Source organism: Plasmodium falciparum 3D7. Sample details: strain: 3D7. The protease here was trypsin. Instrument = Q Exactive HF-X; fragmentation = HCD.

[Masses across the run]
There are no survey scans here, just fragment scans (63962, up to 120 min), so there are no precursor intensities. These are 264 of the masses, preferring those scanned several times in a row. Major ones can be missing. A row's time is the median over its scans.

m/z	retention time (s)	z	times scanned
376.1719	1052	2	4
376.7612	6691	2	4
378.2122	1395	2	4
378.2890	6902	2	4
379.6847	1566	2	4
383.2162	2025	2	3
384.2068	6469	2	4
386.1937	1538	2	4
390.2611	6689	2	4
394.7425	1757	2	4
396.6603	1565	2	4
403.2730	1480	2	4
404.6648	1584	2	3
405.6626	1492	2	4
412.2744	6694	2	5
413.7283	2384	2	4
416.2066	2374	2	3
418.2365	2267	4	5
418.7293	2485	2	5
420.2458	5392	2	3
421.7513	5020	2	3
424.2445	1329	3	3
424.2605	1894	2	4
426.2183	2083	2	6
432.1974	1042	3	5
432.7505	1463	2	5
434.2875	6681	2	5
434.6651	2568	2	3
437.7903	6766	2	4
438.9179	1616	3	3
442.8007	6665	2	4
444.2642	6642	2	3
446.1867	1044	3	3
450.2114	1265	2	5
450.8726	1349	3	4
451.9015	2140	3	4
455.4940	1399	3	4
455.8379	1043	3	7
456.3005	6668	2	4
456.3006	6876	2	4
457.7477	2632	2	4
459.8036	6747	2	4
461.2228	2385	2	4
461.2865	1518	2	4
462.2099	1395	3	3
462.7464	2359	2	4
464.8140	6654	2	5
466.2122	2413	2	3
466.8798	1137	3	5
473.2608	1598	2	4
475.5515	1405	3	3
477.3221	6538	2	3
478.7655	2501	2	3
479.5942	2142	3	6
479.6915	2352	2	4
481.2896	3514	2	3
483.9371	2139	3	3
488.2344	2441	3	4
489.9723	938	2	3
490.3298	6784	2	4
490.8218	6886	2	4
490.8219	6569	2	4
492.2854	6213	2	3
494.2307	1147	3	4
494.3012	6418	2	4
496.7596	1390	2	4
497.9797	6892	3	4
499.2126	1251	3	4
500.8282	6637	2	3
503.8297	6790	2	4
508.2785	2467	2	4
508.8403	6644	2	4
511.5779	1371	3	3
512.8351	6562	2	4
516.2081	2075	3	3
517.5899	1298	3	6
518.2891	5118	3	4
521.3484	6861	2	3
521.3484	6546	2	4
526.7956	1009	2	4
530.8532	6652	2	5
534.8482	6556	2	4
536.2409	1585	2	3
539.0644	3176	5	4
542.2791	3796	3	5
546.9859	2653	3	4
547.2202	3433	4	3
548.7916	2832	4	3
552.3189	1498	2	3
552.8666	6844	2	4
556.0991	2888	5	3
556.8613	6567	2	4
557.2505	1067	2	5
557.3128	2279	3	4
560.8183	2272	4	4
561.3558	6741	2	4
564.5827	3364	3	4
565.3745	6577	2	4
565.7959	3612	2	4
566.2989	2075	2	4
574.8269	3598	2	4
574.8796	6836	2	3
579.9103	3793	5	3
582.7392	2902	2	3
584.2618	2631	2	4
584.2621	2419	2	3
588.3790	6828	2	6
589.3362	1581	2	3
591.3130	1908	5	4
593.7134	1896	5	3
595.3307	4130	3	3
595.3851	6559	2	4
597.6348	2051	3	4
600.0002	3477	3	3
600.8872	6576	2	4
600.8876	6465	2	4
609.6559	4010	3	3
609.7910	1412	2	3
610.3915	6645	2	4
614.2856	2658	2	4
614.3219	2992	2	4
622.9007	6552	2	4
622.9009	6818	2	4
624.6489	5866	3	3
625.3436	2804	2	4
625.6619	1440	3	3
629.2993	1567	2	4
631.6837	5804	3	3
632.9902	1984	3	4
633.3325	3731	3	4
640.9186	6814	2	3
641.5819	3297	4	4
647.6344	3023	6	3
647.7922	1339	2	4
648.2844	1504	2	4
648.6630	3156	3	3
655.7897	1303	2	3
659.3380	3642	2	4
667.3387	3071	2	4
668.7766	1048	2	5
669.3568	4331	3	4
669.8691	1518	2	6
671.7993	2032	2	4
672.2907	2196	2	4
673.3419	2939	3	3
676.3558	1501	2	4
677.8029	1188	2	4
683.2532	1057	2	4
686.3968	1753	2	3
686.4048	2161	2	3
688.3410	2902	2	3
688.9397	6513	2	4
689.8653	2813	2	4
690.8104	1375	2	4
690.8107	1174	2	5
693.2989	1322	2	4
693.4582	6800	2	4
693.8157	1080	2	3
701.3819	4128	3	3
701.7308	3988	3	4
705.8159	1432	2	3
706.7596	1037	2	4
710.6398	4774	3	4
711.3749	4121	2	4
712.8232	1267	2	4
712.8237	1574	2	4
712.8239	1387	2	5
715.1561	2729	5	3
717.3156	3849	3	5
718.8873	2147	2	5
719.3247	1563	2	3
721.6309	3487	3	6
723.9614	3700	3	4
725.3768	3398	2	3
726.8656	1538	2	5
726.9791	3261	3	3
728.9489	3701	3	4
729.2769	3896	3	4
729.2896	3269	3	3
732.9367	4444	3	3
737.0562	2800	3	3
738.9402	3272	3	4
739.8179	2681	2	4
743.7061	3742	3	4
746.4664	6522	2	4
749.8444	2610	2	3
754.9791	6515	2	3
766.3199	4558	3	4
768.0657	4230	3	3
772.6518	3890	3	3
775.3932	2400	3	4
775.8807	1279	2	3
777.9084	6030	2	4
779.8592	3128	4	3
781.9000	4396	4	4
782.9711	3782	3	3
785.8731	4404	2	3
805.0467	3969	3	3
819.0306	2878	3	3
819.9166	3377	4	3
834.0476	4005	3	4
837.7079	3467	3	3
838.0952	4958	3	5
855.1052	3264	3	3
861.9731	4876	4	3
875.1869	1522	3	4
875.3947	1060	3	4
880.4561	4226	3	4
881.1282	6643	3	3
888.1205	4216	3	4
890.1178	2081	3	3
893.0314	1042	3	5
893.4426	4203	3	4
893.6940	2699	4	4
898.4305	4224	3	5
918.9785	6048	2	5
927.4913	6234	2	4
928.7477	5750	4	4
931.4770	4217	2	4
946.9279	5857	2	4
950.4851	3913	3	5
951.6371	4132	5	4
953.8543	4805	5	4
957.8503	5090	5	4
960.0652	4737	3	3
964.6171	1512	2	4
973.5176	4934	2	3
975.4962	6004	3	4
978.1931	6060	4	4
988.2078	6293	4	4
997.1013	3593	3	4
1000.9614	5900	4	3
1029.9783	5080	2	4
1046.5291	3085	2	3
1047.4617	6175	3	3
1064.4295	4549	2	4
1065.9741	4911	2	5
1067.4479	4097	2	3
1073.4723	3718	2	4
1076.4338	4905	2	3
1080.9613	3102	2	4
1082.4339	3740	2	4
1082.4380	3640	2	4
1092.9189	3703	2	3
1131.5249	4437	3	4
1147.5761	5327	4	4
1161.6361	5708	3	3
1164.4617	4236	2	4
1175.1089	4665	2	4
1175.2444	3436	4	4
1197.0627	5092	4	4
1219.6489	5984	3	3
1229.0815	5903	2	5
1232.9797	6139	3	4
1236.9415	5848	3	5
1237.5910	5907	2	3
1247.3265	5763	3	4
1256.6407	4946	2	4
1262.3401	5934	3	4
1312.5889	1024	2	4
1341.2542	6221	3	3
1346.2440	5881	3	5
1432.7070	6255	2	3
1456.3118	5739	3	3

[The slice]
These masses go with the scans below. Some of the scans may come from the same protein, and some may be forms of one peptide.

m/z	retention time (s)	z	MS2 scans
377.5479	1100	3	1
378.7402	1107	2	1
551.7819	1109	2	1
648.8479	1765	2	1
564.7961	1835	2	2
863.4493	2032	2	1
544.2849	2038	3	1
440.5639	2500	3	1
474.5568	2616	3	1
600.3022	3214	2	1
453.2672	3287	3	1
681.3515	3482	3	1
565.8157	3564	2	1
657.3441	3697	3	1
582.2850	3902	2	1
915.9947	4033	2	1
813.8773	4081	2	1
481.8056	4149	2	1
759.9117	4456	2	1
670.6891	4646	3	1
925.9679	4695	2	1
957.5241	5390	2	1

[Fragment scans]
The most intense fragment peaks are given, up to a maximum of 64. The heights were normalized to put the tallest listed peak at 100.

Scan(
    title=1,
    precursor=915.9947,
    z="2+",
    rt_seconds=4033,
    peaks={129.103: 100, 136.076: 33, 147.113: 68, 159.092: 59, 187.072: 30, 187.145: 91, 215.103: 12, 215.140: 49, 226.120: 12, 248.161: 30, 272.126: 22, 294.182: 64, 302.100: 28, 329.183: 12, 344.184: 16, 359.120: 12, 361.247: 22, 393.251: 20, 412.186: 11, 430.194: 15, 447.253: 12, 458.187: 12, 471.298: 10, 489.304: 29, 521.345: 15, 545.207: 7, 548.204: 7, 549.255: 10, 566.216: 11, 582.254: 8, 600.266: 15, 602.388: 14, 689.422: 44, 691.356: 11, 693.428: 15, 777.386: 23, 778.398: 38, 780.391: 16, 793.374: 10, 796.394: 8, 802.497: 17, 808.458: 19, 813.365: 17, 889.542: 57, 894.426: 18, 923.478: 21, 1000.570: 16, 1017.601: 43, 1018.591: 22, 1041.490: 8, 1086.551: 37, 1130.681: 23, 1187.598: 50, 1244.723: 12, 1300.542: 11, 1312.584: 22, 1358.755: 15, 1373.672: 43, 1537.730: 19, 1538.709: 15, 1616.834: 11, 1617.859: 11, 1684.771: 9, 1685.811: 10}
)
Best hit: TIEENNLQSLSIQITK, secure
Peak identities:
- 129.103: y1-H2O
- 147.113: y1
- 187.145: a2
- 215.140: b2
- 248.161: y2
- 329.183: int LQS
- 344.184: b3
- 361.247: y3
- 471.298: y4-H2O
- 489.304: y4
- 602.388: y5
- 689.422: y6
- 796.394: b7-H2O
- 802.497: y7
- 889.542: y8
- 1000.570: y9-NH3
- 1017.601: y9
- 1130.681: y10
- 1244.723: y11
- 1358.755: y12

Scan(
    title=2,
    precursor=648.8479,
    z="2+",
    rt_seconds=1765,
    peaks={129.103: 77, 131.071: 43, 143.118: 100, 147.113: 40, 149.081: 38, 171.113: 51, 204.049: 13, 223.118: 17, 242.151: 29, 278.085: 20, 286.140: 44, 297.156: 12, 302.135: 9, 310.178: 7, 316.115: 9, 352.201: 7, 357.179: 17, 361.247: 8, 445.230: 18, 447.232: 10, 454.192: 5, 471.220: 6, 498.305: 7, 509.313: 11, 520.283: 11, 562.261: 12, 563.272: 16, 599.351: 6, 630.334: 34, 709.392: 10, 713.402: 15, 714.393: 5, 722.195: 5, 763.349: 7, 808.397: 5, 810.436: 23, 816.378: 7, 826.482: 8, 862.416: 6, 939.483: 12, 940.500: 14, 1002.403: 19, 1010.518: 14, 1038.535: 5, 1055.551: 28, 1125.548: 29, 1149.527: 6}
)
Best hit: LQDNINTHLTK, secure
Peak identities:
- 129.103: y1-H2O
- 147.113: y1
- 242.151: b2
- 357.179: b3
- 361.247: y3
- 454.192: b4-NH3
- 471.220: b4
- 498.305: y4
- 599.351: y5
- 713.402: y6
- 826.482: y7
- 1038.535: y9-NH3
- 1055.551: y9

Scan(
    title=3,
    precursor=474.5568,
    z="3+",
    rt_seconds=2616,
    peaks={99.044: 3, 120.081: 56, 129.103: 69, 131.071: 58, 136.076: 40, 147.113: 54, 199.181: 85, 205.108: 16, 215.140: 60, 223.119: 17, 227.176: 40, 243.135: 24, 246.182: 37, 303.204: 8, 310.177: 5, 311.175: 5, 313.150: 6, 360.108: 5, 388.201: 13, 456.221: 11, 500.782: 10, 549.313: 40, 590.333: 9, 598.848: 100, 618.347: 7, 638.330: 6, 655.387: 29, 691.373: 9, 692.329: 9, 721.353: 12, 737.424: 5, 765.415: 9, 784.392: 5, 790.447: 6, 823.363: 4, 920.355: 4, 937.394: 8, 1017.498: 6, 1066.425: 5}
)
Best hit: IEIENMHMNYK, secure
Peak identities:
- 129.103: y1-H2O
- 136.076: imm(Y)
- 147.113: y1
- 215.140: a2
- 243.135: b2
- 310.177: y2
- 692.329: y5
- 823.363: y6
- 937.394: y7

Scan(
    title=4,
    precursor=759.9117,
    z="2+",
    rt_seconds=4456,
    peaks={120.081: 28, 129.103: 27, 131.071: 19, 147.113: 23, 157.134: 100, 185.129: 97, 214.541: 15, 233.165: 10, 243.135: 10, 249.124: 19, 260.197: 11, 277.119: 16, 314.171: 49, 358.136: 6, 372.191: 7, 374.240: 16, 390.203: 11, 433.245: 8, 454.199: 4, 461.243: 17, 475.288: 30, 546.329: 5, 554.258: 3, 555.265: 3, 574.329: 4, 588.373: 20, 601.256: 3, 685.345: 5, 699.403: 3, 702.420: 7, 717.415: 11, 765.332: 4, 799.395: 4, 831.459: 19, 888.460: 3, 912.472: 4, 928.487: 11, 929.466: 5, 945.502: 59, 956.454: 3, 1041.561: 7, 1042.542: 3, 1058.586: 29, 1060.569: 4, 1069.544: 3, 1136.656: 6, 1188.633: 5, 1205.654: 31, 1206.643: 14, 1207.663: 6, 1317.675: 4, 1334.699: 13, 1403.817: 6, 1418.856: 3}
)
Best hit: ALEFLNNELTNIK, secure
Peak identities:
- 120.081: imm(F)
- 129.103: y1-H2O
- 147.113: y1
- 157.134: a2
- 185.129: b2
- 243.135: int LE
- 249.124: int EF-CO
- 260.197: y2
- 277.119: int EF
- 314.171: b3
- 358.136: int NNE
- 372.191: int LEF-H2O
- 374.240: y3
- 390.203: int LEF
- 433.245: a4
- 461.243: b4
- 475.288: y4
- 546.329: a5
- 574.329: b5
- 588.373: y5
- 699.403: y6-H2O
- 717.415: y6
- 831.459: y7
- 945.502: y8
- 1041.561: y9-NH3
- 1058.586: y9
- 1188.633: y10-NH3
- 1205.654: y10
- 1317.675: y11-NH3
- 1334.699: y11

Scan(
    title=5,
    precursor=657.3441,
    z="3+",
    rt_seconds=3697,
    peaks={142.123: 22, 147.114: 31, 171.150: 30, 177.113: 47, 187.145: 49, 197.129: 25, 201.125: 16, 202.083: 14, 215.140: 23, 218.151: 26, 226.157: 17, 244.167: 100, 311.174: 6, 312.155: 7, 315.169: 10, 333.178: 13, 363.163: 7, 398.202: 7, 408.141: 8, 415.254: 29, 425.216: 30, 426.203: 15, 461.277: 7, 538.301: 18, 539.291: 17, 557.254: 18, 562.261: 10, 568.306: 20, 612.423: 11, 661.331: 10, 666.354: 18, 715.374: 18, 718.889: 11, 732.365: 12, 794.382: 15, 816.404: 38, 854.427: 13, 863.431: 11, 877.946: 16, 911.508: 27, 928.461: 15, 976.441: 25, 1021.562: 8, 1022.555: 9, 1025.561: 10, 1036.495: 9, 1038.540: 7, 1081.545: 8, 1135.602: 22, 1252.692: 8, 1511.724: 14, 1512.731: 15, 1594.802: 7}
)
Best hit: LTDTNTANLNPDRWLPK at M+1, probable
Peak identities:
- 147.114: y1
- 187.145: a2
- 197.129: b2-H2O
- 215.140: b2
- 226.157: y2-H2O
- 244.167: y2
- 312.155: b3-H2O
- 854.427: b15-H2O++
- 863.431: b15++
- 877.946: y15++
- 911.508: y7
- 928.461: y16++
- 1025.561: y8
- 1252.692: y10

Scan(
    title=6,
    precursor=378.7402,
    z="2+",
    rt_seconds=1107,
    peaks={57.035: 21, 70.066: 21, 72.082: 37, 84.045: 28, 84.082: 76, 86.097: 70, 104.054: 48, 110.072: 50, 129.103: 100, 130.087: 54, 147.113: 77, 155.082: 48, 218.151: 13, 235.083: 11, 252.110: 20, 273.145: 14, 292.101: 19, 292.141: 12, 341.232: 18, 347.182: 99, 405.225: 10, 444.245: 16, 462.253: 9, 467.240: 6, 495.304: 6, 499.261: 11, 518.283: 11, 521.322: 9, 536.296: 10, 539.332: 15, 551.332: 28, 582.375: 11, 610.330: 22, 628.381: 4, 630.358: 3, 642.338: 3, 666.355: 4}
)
Best hit: KGQKPAK, probable
Peak identities:
- 70.066: imm(P)
- 84.045: imm(Q-NH3)
- 84.082: imm(K-NH3)
- 129.103: y1-H2O
- 130.087: y1-NH3
- 147.113: y1
- 218.151: y2
- 521.322: b5-H2O
- 539.332: b5
- 628.381: y6

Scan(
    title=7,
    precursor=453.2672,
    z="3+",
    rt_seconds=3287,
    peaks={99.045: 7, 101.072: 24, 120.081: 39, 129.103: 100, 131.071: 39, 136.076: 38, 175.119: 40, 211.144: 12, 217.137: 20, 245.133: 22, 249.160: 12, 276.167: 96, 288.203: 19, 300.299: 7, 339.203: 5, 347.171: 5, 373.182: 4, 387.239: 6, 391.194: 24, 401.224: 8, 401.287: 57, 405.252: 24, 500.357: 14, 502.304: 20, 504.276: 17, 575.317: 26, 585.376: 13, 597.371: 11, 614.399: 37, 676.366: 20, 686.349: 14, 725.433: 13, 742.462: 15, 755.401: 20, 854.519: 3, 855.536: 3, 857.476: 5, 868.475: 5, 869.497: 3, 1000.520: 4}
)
Best hit: VKIMLPTAIDTR, secure
Peak identities:
- 175.119: y1
- 211.144: b2-NH3
- 276.167: y2
- 373.182: y3-H2O
- 391.194: y3
- 504.276: y4
- 575.317: y5
- 585.376: b5
- 676.366: y6
- 755.401: y7-H2O
- 854.519: b8
- 1000.520: y9-NH3

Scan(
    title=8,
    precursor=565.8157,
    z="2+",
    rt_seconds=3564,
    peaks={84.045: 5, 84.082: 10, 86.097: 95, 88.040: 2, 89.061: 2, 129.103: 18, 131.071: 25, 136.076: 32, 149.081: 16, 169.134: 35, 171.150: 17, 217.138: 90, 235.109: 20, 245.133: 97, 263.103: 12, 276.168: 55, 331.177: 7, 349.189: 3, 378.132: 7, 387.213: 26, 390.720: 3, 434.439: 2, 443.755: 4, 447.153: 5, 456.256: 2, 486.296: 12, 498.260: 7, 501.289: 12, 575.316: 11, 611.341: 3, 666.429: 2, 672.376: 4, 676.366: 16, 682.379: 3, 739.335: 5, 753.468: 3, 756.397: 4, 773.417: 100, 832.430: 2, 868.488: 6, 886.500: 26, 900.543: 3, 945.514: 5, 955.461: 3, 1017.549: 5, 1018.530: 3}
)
Against scan 7, this peptide measures about 227.16 Da lighter. Recurring here: that scan's y2, y5 and y6.
Best hit: IMLPTAIDTR, secure
Peak identities:
- 86.097: imm(L/I)
- 88.040: imm(D)
- 217.138: a2
- 245.133: b2
- 276.168: y2
- 387.213: y7++
- 443.755: y8++
- 498.260: int PTAID
- 575.316: y5
- 676.366: y6
- 756.397: y7-NH3
- 773.417: y7
- 868.488: y8-H2O
- 886.500: y8
- 1017.549: y9

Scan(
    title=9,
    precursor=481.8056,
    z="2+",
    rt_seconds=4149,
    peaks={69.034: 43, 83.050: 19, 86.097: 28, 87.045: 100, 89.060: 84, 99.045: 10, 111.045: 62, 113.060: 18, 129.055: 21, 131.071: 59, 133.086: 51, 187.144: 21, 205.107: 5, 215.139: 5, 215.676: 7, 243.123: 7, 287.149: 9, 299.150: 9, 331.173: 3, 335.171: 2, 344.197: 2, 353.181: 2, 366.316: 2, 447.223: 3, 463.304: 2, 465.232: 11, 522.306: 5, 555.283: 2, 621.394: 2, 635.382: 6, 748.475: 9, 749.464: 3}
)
Best hit: TILLFTVR, probable
Peak identities:
- 86.097: imm(L/I)
- 187.144: a2
- 215.139: b2
- 522.306: y4
- 635.382: y5
- 748.475: y6

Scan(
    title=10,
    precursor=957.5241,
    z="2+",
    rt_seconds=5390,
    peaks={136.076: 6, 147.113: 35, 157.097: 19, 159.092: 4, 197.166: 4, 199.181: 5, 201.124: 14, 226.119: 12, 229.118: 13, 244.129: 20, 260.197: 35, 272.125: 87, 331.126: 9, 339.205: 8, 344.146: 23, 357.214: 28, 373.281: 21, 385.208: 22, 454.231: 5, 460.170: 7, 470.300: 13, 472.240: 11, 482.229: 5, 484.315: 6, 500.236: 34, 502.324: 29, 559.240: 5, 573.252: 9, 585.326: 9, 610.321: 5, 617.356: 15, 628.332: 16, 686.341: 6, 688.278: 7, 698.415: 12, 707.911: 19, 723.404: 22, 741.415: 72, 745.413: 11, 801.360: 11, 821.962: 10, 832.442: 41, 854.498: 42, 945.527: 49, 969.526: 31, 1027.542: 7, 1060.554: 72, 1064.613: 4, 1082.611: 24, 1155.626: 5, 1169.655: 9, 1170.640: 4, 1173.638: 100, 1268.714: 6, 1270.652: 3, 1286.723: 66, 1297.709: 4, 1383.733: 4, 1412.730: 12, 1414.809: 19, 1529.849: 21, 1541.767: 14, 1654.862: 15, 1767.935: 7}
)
Best hit: GVDLDKLLDLSQDELIK, secure
Peak identities:
- 147.113: y1
- 157.097: b2
- 201.124: int LS
- 229.118: int DL
- 244.129: a3
- 260.197: y2
- 272.125: b3
- 331.126: int SQD
- 344.146: int DLD
- 357.214: a4
- 373.281: y3
- 385.208: b4
- 460.170: int SQDE
- 470.300: int LDKL
- 472.240: a5
- 482.229: b5-H2O
- 484.315: y4-H2O
- 500.236: b5
- 502.324: y4
- 585.326: b11++
- 610.321: b6-H2O
- 617.356: y5
- 628.332: b6
- 707.911: y12++
- 723.404: b7-H2O
- 741.415: b7
- 745.413: y6
- 821.962: y14++
- 832.442: y7
- 854.498: b8
- 945.527: y8
- 969.526: b9
- 1060.554: y9
- 1082.611: b10
- 1155.626: y10-H2O
- 1173.638: y10
- 1268.714: y11-H2O
- 1286.723: y11
- 1297.709: b12
- 1412.730: b13
- 1414.809: y12
- 1529.849: y13
- 1541.767: b14
- 1654.862: b15
- 1767.935: b16

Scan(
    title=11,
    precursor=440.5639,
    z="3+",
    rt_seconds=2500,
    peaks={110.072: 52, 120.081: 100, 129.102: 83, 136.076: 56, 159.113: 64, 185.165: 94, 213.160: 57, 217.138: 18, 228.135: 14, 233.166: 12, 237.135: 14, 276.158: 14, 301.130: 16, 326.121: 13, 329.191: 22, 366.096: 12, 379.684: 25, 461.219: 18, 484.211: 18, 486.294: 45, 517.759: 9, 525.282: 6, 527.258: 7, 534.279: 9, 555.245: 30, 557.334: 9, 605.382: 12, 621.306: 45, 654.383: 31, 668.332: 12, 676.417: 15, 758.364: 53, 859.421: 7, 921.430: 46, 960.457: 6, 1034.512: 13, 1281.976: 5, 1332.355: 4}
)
Best hit: VSVIYHSDMIR, secure
Peak identities:
- 110.072: imm(H)
- 136.076: imm(Y)
- 159.113: a2
- 379.684: y6++
- 461.219: y7++
- 517.759: y8++
- 534.279: y4
- 621.306: y5
- 758.364: y6
- 921.430: y7
- 1034.512: y8

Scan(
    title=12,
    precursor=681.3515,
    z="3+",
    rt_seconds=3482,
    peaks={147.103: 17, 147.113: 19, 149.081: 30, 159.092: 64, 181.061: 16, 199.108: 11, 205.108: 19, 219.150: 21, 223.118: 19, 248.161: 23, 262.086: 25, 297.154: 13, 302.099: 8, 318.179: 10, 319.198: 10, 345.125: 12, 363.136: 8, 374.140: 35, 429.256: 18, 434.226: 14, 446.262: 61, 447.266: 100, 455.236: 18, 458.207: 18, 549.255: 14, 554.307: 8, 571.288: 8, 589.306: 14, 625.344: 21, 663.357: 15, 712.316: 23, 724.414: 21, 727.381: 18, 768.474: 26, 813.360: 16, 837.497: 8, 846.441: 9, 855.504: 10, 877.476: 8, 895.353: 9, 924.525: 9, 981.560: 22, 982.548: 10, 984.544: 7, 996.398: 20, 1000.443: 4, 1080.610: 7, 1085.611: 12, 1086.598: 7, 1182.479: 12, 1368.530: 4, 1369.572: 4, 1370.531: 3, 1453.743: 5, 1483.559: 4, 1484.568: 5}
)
Best hit: NM(ox)TIIPEM(ox)VGSIVAVHNGK, secure
Peak identities:
- 147.113: y1
- 262.086: b2
- 318.179: y3
- 345.125: b3-H2O
- 363.136: b3
- 374.140: int PEM(ox)
- 455.236: y4
- 458.207: b4-H2O
- 554.307: y5
- 571.288: b5-H2O
- 589.306: b5
- 625.344: y6
- 724.414: y7
- 727.381: y14++
- 837.497: y8
- 924.525: y9
- 981.560: y10
- 1080.610: y11
- 1453.743: y14

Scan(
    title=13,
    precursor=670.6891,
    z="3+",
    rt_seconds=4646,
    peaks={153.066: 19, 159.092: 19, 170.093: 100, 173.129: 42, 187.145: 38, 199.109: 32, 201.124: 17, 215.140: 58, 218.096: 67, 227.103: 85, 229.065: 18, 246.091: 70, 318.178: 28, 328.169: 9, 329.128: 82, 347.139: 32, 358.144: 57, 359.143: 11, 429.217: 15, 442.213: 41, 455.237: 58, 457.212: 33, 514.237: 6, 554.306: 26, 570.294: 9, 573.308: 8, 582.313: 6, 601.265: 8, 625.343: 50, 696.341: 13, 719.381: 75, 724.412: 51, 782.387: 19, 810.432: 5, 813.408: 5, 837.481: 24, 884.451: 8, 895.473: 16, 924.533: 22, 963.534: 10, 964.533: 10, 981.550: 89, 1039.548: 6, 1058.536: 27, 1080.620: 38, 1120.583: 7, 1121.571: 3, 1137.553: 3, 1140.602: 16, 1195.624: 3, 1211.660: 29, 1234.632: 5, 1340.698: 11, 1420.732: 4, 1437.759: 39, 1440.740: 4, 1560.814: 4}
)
Compared with scan 12, the neutral mass is about 31.99 Da lighter. Shared peaks include scan 12's y3, y4, y5, y6, y7, y9, y10 and y11.
Best hit: NMTIIPEMVGSIVAVHNGK, secure
Peak identities:
- 173.129: int SI-CO
- 187.145: int TI-CO
- 199.109: int PE-CO
- 201.124: int SI
- 215.140: int TI
- 218.096: a2
- 227.103: int PE
- 229.065: b2-NH3
- 246.091: b2
- 318.178: y3
- 329.128: b3-H2O
- 347.139: b3
- 358.144: int PEM
- 442.213: b4-H2O
- 455.237: y4
- 457.212: int PEMV
- 514.237: int PEMVG
- 554.306: y5
- 573.308: b5
- 601.265: int PEMVGS
- 625.343: y6
- 719.381: y14++
- 724.412: y7
- 924.533: y9
- 963.534: y10-H2O
- 964.533: y10-H2O M+1
- 981.550: y10
- 1080.620: y11
- 1211.660: y12
- 1340.698: y13
- 1420.732: y14-NH3
- 1437.759: y14

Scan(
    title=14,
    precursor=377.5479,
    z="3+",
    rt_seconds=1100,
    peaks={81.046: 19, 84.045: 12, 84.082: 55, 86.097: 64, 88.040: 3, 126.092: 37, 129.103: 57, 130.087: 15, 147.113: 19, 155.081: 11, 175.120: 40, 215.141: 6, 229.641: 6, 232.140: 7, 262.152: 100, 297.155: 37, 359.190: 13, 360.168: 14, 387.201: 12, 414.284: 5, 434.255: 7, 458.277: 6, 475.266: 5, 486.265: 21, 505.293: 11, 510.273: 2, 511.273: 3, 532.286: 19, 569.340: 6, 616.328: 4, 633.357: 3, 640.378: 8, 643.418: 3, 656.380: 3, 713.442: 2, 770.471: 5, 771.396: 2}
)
Best hit: TREVLGDKGR, secure
Peak identities:
- 84.045: imm(E-H2O)
- 84.082: imm(K-NH3)
- 86.097: imm(L/I)
- 88.040: imm(D)
- 175.120: y1
- 232.140: y2
- 387.201: b3
- 458.277: a4
- 475.266: y4
- 486.265: b4
- 532.286: y5
- 656.380: b6
- 771.396: b7

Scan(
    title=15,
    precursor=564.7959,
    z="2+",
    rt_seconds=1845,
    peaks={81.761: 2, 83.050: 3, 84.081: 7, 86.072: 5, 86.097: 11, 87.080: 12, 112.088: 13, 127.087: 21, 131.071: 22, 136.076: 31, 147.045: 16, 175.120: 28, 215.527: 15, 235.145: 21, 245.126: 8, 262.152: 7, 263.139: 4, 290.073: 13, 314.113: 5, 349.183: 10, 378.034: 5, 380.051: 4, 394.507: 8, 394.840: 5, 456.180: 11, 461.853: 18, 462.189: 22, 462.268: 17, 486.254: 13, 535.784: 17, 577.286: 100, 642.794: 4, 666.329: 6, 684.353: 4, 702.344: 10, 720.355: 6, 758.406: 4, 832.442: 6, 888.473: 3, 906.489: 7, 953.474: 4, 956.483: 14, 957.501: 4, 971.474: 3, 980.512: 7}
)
Best hit: MKKYDISSR at M+1, probable
Peak identities:
- 84.081: imm(K-NH3)
- 86.097: imm(L/I)
- 112.088: imm(R-NH3)
- 136.076: imm(Y)
- 175.120: y1
- 245.126: y2-NH3
- 262.152: y2
- 349.183: y3
- 462.268: y4
- 577.286: y5
- 666.329: b5
- 953.474: b8

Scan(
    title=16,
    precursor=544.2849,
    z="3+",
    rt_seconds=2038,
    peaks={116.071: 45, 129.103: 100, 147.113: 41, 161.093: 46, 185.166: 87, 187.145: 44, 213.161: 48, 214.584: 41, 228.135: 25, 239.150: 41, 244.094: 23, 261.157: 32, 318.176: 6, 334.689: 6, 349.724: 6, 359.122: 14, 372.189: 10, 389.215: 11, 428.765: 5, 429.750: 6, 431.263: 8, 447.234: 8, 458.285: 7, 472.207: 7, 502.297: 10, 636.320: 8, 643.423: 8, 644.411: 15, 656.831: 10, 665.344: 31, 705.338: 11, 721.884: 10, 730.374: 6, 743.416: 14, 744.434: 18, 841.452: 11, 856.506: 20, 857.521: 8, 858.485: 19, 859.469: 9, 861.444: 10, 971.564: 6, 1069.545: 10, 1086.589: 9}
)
Best hit: STINEDINNKLQNK, secure
Peak identities:
- 129.103: y1-H2O
- 147.113: y1
- 161.093: a2
- 261.157: y2
- 359.122: int NED
- 372.189: y3-NH3
- 389.215: y3
- 429.750: y7++
- 472.207: int INED
- 502.297: y4
- 656.831: y11-NH3++
- 665.344: y11++
- 721.884: y12++
- 744.434: y6
- 841.452: y7-NH3
- 858.485: y7
- 971.564: y8
- 1086.589: y9

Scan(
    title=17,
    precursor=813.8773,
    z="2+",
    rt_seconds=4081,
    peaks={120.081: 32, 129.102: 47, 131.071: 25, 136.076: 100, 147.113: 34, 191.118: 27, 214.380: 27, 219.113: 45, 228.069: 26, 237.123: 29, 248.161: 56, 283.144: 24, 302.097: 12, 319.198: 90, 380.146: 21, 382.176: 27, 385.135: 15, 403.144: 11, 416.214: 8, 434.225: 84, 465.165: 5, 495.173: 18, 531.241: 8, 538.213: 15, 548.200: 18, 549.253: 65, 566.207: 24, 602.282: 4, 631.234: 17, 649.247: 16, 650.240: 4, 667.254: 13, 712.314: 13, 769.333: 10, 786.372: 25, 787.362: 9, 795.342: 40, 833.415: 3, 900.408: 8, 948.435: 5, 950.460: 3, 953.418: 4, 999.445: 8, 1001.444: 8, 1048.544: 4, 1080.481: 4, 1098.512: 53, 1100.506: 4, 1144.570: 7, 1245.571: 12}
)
Best hit: AFYFPTNPSYYEK, secure
Peak identities:
- 120.081: imm(F)
- 129.102: y1-H2O
- 136.076: imm(Y)
- 147.113: y1
- 191.118: a2
- 219.113: b2
- 382.176: b3
- 602.282: y4
- 769.333: y6-NH3
- 786.372: y6
- 900.408: y7
- 1001.444: y8
- 1098.512: y9
- 1245.571: y10

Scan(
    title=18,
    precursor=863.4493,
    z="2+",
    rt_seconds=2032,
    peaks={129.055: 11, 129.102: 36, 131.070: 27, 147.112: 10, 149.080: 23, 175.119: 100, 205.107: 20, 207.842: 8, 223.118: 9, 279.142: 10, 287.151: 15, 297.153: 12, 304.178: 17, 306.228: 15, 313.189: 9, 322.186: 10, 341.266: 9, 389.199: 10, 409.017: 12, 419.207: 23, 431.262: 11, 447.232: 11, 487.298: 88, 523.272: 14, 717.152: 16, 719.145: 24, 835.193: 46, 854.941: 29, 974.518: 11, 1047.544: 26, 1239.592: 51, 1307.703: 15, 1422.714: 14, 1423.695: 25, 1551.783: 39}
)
Best hit: FRDGYLISTGEPSKR, probable
Peak identities:
- 175.119: y1
- 287.151: b2-NH3
- 304.178: b2
- 313.189: int PSK
- 419.207: b3
- 487.298: y4
- 854.941: p-NH3++
- 974.518: y9
- 1239.592: b11
- 1307.703: y12
- 1422.714: y13
- 1423.695: b13
- 1551.783: b14

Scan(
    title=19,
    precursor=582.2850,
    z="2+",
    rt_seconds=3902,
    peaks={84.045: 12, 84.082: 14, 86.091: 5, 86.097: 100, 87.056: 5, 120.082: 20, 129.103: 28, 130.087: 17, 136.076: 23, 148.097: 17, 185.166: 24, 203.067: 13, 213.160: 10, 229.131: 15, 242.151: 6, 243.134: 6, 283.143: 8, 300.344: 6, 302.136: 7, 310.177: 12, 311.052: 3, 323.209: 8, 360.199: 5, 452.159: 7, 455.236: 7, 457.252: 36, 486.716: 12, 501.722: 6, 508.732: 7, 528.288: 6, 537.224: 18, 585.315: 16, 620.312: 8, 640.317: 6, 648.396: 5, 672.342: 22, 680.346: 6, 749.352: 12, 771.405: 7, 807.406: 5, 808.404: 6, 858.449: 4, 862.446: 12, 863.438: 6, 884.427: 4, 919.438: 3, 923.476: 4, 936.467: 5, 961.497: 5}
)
Best hit: SDVIEYFYK, secure
Peak identities:
- 84.045: imm(E-H2O)
- 84.082: imm(K-NH3)
- 86.097: imm(L/I)
- 120.082: imm(F)
- 129.103: y1-H2O
- 130.087: y1-NH3
- 136.076: imm(Y)
- 185.166: int VI-CO
- 203.067: b2
- 213.160: int VI
- 243.134: int IE
- 302.136: b3
- 310.177: y2
- 457.252: y3
- 620.312: y4
- 749.352: y5
- 862.446: y6
- 961.497: y7

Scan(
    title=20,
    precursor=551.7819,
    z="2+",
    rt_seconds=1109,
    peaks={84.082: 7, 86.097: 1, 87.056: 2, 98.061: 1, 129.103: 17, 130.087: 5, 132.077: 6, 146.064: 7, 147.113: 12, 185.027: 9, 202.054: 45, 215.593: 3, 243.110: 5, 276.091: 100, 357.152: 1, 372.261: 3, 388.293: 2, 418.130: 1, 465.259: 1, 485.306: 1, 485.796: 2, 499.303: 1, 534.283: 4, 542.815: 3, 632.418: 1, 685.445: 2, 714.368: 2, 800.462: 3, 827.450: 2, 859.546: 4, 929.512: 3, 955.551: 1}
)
Best hit: (ac)-MEDANKPKK, probable
Peak identities:
- 84.082: imm(K-NH3)
- 87.056: imm(N)
- 129.103: y1-H2O
- 130.087: y1-NH3
- 146.064: a1
- 147.113: y1
- 357.152: b6-H2O++
- 372.261: y3
- 418.130: b3
- 465.259: y8++
- 685.445: y6
- 800.462: y7
- 929.512: y8

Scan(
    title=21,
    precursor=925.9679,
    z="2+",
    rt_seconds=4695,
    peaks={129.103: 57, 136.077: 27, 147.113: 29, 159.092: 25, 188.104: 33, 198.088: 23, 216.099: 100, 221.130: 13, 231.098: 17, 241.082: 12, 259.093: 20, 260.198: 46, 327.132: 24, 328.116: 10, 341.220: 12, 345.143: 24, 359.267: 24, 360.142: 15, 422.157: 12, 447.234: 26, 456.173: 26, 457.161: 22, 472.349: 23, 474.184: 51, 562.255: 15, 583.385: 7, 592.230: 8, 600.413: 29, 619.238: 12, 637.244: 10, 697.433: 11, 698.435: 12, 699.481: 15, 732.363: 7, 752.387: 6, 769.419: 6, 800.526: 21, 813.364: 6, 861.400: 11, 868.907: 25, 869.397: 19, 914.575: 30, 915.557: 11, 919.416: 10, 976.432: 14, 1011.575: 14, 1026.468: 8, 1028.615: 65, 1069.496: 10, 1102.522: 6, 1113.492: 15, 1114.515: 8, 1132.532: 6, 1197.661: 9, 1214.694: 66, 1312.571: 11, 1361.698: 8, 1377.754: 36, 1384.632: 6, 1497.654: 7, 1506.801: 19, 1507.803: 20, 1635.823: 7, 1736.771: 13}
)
Best hit: NTEEYWNNTVQLVLK, secure
Peak identities:
- 129.103: y1-H2O
- 136.077: imm(Y)
- 147.113: y1
- 159.092: imm(W)
- 188.104: a2
- 198.088: b2-H2O
- 216.099: b2
- 231.098: int TE
- 241.082: int EE-H2O
- 259.093: int EE
- 260.198: y2
- 327.132: b3-H2O
- 328.116: b3-NH3
- 341.220: int VQL
- 345.143: b3
- 359.267: y3
- 360.142: int TEE
- 422.157: int EEY
- 456.173: b4-H2O
- 457.161: b4-NH3
- 472.349: y4
- 474.184: b4
- 583.385: y5-NH3
- 600.413: y5
- 619.238: b5-H2O
- 637.244: b5
- 699.481: y6
- 800.526: y7
- 914.575: y8
- 1011.575: y9-NH3
- 1028.615: y9
- 1197.661: y10-NH3
- 1214.694: y10
- 1377.754: y11
- 1506.801: y12
- 1507.803: y12 M+1
- 1635.823: y13

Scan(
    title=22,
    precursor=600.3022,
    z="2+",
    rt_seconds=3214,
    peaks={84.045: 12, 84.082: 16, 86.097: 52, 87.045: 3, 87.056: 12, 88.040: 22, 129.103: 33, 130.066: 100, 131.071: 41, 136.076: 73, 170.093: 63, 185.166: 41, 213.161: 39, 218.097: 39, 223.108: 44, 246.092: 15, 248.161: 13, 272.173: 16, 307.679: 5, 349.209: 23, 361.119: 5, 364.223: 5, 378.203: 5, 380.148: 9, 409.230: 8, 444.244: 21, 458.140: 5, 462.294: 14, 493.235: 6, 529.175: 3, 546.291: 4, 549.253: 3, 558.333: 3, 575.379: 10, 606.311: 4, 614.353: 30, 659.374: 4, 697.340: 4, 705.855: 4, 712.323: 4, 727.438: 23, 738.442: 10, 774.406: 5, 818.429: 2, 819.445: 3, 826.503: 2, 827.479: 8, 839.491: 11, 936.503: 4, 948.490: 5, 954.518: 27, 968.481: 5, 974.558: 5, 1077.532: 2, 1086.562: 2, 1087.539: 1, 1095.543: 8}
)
Best hit: NMDTYLLTTK, secure
Peak identities:
- 84.082: imm(K-NH3)
- 86.097: imm(L/I)
- 87.056: a1
- 88.040: imm(D)
- 129.103: y1-H2O
- 136.076: imm(Y)
- 218.097: a2
- 246.092: b2
- 248.161: y2
- 349.209: y3
- 361.119: b3
- 378.203: int TYL
- 380.148: int DTY
- 462.294: y4
- 575.379: y5
- 738.442: y6
- 839.491: y7
- 936.503: y8-H2O
- 954.518: y8

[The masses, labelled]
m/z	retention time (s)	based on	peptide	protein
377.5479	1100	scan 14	TREVLGDKGR	40S ribosomal protein S3 (Q8IKH8)
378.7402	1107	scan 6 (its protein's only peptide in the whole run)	KGQKPAK	Erythrocyte membrane protein 1, PfEMP1 (Q8IIZ6) (rests on one peptide)
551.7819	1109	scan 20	(ac)-MEDANKPKK	40S ribosomal protein S19 (C0H5C2)
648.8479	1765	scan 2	LQDNINTHLTK	SEY1
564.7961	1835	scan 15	MKKYDISSR at M+1	Uncharacterized protein (C0H517)
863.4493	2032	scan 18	FRDGYLISTGEPSKR	40S ribosomal protein S3 (Q8IKH8)
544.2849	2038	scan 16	STINEDINNKLQNK	SEY1
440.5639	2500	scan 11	VSVIYHSDMIR	Serine/threonine-protein phosphatase PGAM5, mitochondrial (Q8I1V2)
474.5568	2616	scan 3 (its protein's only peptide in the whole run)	IEIENMHMNYK	Uncharacterized protein (Q8I5E1) (rests on one peptide)
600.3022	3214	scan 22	NMDTYLLTTK	SEY1
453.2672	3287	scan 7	VKIMLPTAIDTR	40S ribosomal protein S3 (Q8IKH8)
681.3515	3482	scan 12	NM(ox)TIIPEM(ox)VGSIVAVHNGK	40S ribosomal protein S19 (C0H5C2)
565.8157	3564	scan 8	IMLPTAIDTR	40S ribosomal protein S3 (Q8IKH8)
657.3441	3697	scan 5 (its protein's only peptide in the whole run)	LTDTNTANLNPDRWLPK at M+1	Signal recognition particle subunit SRP72, putative (Q8II00) (rests on one peptide)
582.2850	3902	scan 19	SDVIEYFYK	ubiquitinyl hydrolase 1 (Q8IM09)
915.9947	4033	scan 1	TIEENNLQSLSIQITK	Pre-mRNA-splicing regulator, putative (Q8I5B2)
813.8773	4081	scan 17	AFYFPTNPSYYEK	Uncharacterized protein (C0H517)
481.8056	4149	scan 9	TILLFTVR	SEY1
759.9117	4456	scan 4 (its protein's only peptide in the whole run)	ALEFLNNELTNIK	Dynamin-like protein, putative (Q8I5M3) (rests on one peptide)
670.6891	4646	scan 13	NMTIIPEMVGSIVAVHNGK	40S ribosomal protein S19 (C0H5C2)
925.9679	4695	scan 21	NTEEYWNNTVQLVLK	SEY1
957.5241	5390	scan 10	GVDLDKLLDLSQDELIK	40S ribosomal protein S19 (C0H5C2)

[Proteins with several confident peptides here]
- Scans 2, 9, 16, 21 and 22: 5 peptides of Protein SEY1 homolog (SEY1, Q8ILT5). These scans cover residues 180-187, 556-591 and 702-715 of its 937 residues.
- Scans 7, 8, 14 and 18: 4 peptides of 40S ribosomal protein S3 (PF3D7_1465900, Q8IKH8). These scans cover residues 55-64, 153-167 and 187-198 of its 221 residues.
- Scans 10, 12, 13 and 20: 3 peptides of 40S ribosomal protein S19 (PF3D7_1317800, C0H5C2). These scans cover residues 1-9, 19-35 and 82-100 of its 145 residues.
- Scans 15 and 17: 2 peptides of Uncharacterized protein (PF3D7_0903300, C0H517). These scans cover residues 635-643 and 2662-2674 of its 3203 residues.